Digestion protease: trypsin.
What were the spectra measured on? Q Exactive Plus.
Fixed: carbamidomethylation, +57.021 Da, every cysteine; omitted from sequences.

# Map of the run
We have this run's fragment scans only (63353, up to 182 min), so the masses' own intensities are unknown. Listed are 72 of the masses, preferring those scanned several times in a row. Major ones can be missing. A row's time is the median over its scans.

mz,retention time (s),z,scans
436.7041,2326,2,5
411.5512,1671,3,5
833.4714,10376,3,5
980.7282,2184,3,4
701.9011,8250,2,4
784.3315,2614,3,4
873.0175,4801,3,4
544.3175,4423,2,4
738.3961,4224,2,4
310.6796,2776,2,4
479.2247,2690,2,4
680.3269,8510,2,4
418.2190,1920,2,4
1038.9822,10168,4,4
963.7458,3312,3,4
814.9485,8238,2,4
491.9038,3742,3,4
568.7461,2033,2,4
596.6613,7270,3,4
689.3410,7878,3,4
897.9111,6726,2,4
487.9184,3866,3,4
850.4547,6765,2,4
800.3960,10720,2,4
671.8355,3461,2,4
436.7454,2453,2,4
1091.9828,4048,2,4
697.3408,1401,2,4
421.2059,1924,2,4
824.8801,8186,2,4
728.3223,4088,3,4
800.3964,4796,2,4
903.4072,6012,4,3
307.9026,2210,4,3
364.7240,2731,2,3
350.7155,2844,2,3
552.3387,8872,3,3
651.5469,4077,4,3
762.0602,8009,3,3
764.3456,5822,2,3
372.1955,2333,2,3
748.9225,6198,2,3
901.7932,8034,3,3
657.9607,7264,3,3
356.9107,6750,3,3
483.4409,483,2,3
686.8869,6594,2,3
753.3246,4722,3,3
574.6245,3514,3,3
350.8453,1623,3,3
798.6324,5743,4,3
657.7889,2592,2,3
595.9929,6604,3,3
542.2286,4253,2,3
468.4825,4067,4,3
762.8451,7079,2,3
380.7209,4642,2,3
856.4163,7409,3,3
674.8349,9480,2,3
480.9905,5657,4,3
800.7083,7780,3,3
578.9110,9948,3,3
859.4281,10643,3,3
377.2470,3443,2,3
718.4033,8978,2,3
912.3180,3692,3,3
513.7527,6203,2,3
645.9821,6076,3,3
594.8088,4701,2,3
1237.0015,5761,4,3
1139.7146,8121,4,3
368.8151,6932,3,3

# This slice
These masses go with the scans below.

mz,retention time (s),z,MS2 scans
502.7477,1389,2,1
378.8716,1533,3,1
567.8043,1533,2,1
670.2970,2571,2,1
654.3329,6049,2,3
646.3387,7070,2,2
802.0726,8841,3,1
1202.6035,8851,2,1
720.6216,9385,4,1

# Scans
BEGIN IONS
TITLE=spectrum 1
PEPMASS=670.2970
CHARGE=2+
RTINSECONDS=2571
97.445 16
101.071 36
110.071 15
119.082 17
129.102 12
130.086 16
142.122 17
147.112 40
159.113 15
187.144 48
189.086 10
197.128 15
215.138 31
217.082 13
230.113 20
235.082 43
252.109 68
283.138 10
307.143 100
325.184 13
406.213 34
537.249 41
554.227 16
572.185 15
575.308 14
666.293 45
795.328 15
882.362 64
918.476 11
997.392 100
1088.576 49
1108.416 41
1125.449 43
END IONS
Annotation:
* 147.112 = y1 +K
* 307.143 = y2 +C
* 406.213 = y3 +V
* 537.249 = y4 +M
* 666.293 = y5 +E
* 795.328 = y6 +E
* 882.362 = y7 +S
* 997.392 = y8 +D
* 1125.449 = y9 +Q
* 215.138 = b2 +LT
* 129.102 = y1-H2O
* 130.086 = y1-NH3
* 1108.416 = y9-NH3
* 554.227 = y9-H2O++
* 197.128 = b2-H2O
* 325.184 = b3-H2O
* 187.144 = a2
* 189.086 = internal SE-CO
* 217.082 = internal SE
* 230.113 = internal TQ
* 101.071 = imm. Q
Sequence: LTQDSEEMVCK
Chance of being right: 99%

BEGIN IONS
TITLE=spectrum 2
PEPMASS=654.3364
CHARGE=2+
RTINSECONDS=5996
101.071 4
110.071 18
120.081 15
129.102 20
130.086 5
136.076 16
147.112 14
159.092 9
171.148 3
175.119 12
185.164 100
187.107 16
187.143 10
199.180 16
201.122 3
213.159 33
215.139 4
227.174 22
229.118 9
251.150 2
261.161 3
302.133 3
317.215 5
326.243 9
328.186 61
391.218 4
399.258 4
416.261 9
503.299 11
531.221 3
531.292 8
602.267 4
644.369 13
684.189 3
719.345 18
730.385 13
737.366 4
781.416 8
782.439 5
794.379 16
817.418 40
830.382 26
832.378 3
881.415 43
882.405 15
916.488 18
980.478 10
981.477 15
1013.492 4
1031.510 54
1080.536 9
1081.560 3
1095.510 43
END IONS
Annotation:
* 147.112 = y1 +K
* 317.215 = y3 +GI
* 503.299 = y4 +W
* 737.366 = y6 +SM(ox)
* 794.379 = y7 +G
* 881.415 = y8 +S
* 980.478 = y9 +V
* 1095.510 = y10 +D
* 213.159 = b2 +VI
* 328.186 = b3 +D
* 129.102 = y1-H2O
* 130.086 = y1-NH3
* 719.345 = y6-H2O
* 730.385 = y7-CH4SO
* 817.418 = y8-CH4SO
* 916.488 = y9-CH4SO
* 1031.510 = y10-CH4SO
* 185.164 = a2
* 187.107 = internal VS
* 201.122 = internal ID-CO
* 229.118 = internal ID
* 302.133 = internal DVS
* 159.092 = imm. W
Sequence: VIDVSGSM(ox)WGIK
Chance of being right: 99%

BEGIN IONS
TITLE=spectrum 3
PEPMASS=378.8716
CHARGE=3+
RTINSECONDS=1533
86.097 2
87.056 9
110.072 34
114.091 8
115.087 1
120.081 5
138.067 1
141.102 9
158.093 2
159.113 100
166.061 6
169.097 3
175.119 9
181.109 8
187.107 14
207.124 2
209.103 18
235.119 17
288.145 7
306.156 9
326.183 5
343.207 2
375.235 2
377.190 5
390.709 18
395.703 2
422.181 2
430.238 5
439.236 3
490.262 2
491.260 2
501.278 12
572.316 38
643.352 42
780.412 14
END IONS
Annotation:
* 175.119 = y1 +R
* 343.207 = y3 +PA
* 430.238 = y4 +S
* 501.278 = y5 +A
* 572.316 = y6 +A
* 643.352 = y7 +A
* 780.412 = y8 +H
* 390.709 = y8++
* 439.236 = y9++ +P
* 187.107 = b2 +SV
* 158.093 = y1-NH3
* 326.183 = y3-NH3
* 169.097 = b2-H2O
* 159.113 = a2
* 181.109 = internal HA-CO
* 207.124 = internal PH-CO
* 209.103 = internal HA
* 235.119 = internal PH
* 306.156 = internal APH
* 377.190 = internal APHA
* 110.072 = imm. H
Sequence: SVAPHAAASPAR
Chance of being right: 99%

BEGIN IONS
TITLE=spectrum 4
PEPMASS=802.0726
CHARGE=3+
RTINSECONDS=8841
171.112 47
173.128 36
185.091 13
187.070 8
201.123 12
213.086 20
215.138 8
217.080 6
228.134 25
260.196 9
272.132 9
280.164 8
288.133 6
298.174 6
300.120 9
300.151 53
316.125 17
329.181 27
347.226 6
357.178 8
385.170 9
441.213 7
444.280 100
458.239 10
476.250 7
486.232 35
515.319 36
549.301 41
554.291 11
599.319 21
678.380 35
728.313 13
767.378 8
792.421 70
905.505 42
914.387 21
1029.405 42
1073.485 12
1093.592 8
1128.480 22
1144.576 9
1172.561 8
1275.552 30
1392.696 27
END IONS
Annotation:
* 260.196 = y2 +LK
* 347.226 = y3 +S
* 444.280 = y4 +P
* 515.319 = y5 +A
* 678.380 = y6 +Y
* 792.421 = y7 +N
* 905.505 = y8 +I
* 1093.592 = y10 +ST
* 1392.696 = y13 +PDS
* 171.112 = b2 +GL
* 300.151 = b3 +E
* 486.232 = b4 +W
* 599.319 = b5 +I
* 458.239 = a4
* 173.128 = internal SL-CO
* 185.091 = internal PS
* 187.070 = internal GE
* 201.123 = internal SL
* 213.086 = internal PD
* 215.138 = internal TI
* 228.134 = internal IN
* 280.164 = internal PSL-H2O
* 288.133 = internal EW-CO
* 298.174 = internal PSL
* 300.120 = internal PDS
* 316.125 = internal EW
* 329.181 = internal TIN
* 357.178 = internal EIN
Sequence: GLEWIGEINPDSSTINYAPSLK
Chance of being right: 99%

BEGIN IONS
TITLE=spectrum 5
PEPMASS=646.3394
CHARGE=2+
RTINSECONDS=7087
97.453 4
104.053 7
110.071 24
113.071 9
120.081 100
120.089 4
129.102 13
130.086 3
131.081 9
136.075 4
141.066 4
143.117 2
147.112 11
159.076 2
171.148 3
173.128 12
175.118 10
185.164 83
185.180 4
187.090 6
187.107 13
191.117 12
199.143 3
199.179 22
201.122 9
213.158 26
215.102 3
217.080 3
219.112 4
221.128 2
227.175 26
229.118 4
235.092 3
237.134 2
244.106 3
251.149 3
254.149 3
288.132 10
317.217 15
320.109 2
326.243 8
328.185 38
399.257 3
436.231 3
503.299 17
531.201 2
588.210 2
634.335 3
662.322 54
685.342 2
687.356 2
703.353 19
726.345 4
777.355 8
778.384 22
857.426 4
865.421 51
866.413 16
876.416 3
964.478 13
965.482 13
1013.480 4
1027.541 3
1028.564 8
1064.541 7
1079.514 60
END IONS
Compared with scan 2, the neutral mass is about 15.99 Da lighter. The peaks in common include scan 2's b2, b3, y1, y3 and y4. Shifted by that mass: that scan's y7 to 778.384, y8 to 865.421, y9 to 964.478, y10 to 1079.514.
Annotation:
* 147.112 = y1 +K
* 317.217 = y3 +GI
* 503.299 = y4 +W
* 634.335 = y5 +M
* 778.384 = y7 +GS
* 865.421 = y8 +S
* 964.478 = y9 +V
* 1079.514 = y10 +D
* 213.158 = b2 +VI
* 328.185 = b3 +D
* 129.102 = y1-H2O
* 130.086 = y1-NH3
* 703.353 = y6-H2O
* 185.164 = a2
* 187.107 = internal VS
* 201.122 = internal ID-CO
* 215.102 = internal DV
* 229.118 = internal ID
* 244.106 = internal WG
* 104.053 = imm. M
* 965.482 = y9 13C
Sequence: VIDVSGSMWGIK
Chance of being right: 99%

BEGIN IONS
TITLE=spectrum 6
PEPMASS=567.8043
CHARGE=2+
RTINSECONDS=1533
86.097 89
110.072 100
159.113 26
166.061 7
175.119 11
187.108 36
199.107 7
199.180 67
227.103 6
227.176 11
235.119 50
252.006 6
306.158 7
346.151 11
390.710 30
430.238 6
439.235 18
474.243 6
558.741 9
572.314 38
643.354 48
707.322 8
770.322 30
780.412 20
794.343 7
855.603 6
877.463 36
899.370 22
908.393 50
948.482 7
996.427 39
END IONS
The same neutral mass as scan 3, at another charge and at about the same time. Shared peaks include scan 3's b2, y1, y4, y6, y7, y8, y8++ and y9++.
Annotation:
* 175.119 = y1 +R
* 430.238 = y4 +SPA
* 572.314 = y6 +AA
* 643.354 = y7 +A
* 780.412 = y8 +H
* 390.710 = y8++
* 877.463 = y9 +P
* 439.235 = y9++
* 187.108 = b2 +SV
* 474.243 = b5-H2O
* 159.113 = a2
* 235.119 = internal PH
* 306.158 = internal APH
* 110.072 = imm. H
Sequence: SVAPHAAASPAR
Chance of being right: 99%

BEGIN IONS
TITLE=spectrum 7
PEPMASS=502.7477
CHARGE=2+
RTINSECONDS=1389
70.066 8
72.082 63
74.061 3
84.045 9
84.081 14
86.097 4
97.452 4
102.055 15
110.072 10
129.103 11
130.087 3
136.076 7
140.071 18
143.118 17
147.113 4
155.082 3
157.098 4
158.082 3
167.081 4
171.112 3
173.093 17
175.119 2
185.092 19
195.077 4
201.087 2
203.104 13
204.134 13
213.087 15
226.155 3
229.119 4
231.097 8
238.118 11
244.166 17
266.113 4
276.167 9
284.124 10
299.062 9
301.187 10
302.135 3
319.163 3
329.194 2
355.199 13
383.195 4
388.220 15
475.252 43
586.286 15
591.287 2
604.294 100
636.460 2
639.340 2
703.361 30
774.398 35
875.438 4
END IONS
Annotation:
* 147.113 = y1 +K
* 244.166 = y2 +P
* 301.187 = y3 +G
* 388.220 = y4 +S
* 475.252 = y5 +S
* 604.294 = y6 +E
* 703.361 = y7 +V
* 774.398 = y8 +A
* 231.097 = b2 +ET
* 302.135 = b3 +A
* 129.103 = y1-H2O
* 130.087 = y1-NH3
* 226.155 = y2-H2O
* 586.286 = y6-H2O
* 213.087 = b2-H2O
* 284.124 = b3-H2O
* 383.195 = b4-H2O
* 102.055 = a1
* 203.104 = a2
* 143.118 = internal AV-CO
* 155.082 = internal GP
* 171.112 = internal AV
* 173.093 = internal TA
* 229.119 = internal VE
* 70.066 = imm. P
* 72.082 = imm. V
* 74.061 = imm. T
* 84.045 = imm. E-H2O
* 84.081 = imm. K-NH3
Sequence: ETAVESSGPK
Chance of being right: 99%

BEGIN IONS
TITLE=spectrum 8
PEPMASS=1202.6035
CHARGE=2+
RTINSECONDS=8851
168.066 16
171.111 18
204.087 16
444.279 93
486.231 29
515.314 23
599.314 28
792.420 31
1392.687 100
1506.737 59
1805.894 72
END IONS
The same neutral mass as scan 4, at another charge and at about the same time. Recurring here: scan 4's b2, b4, b5, y4, y5, y7 and y13.
Annotation:
* 444.279 = y4
* 515.314 = y5 +A
* 792.420 = y7 +NY
* 1392.687 = y13
* 1506.737 = y14 +N
* 1805.894 = y17 +GEI
* 171.111 = b2 +GL
* 486.231 = b4 +EW
* 599.314 = b5 +I
Sequence: GLEWIGEINPDSSTINYAPSLK
Chance of being right: 90%

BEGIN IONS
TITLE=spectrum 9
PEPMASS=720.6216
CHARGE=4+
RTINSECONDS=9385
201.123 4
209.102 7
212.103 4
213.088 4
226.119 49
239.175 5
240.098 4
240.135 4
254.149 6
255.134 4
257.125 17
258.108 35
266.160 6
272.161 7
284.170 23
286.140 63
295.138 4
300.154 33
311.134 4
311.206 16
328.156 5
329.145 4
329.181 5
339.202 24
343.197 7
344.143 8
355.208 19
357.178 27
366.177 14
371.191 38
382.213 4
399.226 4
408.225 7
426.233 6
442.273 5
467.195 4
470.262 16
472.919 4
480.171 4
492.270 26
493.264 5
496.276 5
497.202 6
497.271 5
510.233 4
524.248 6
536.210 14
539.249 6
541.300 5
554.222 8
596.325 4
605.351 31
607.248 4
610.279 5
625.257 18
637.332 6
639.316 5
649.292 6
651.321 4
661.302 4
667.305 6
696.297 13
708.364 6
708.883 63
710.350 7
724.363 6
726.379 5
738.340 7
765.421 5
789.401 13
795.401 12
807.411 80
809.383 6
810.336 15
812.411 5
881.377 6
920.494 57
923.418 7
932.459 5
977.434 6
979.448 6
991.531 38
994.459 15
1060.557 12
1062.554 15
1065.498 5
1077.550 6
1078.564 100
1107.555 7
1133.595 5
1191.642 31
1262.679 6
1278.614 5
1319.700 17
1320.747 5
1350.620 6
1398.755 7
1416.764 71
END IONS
Annotation: nothing assigned
Sequence: unidentified

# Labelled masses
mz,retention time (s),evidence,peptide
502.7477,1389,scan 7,ETAVESSGPK
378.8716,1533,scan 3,SVAPHAAASPAR
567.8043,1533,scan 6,SVAPHAAASPAR
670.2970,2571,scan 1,LTQDSEEMVCK
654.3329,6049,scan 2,VIDVSGSM(ox)WGIK
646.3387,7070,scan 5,VIDVSGSMWGIK
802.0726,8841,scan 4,GLEWIGEINPDSSTINYAPSLK
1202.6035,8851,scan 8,GLEWIGEINPDSSTINYAPSLK
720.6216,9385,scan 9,no label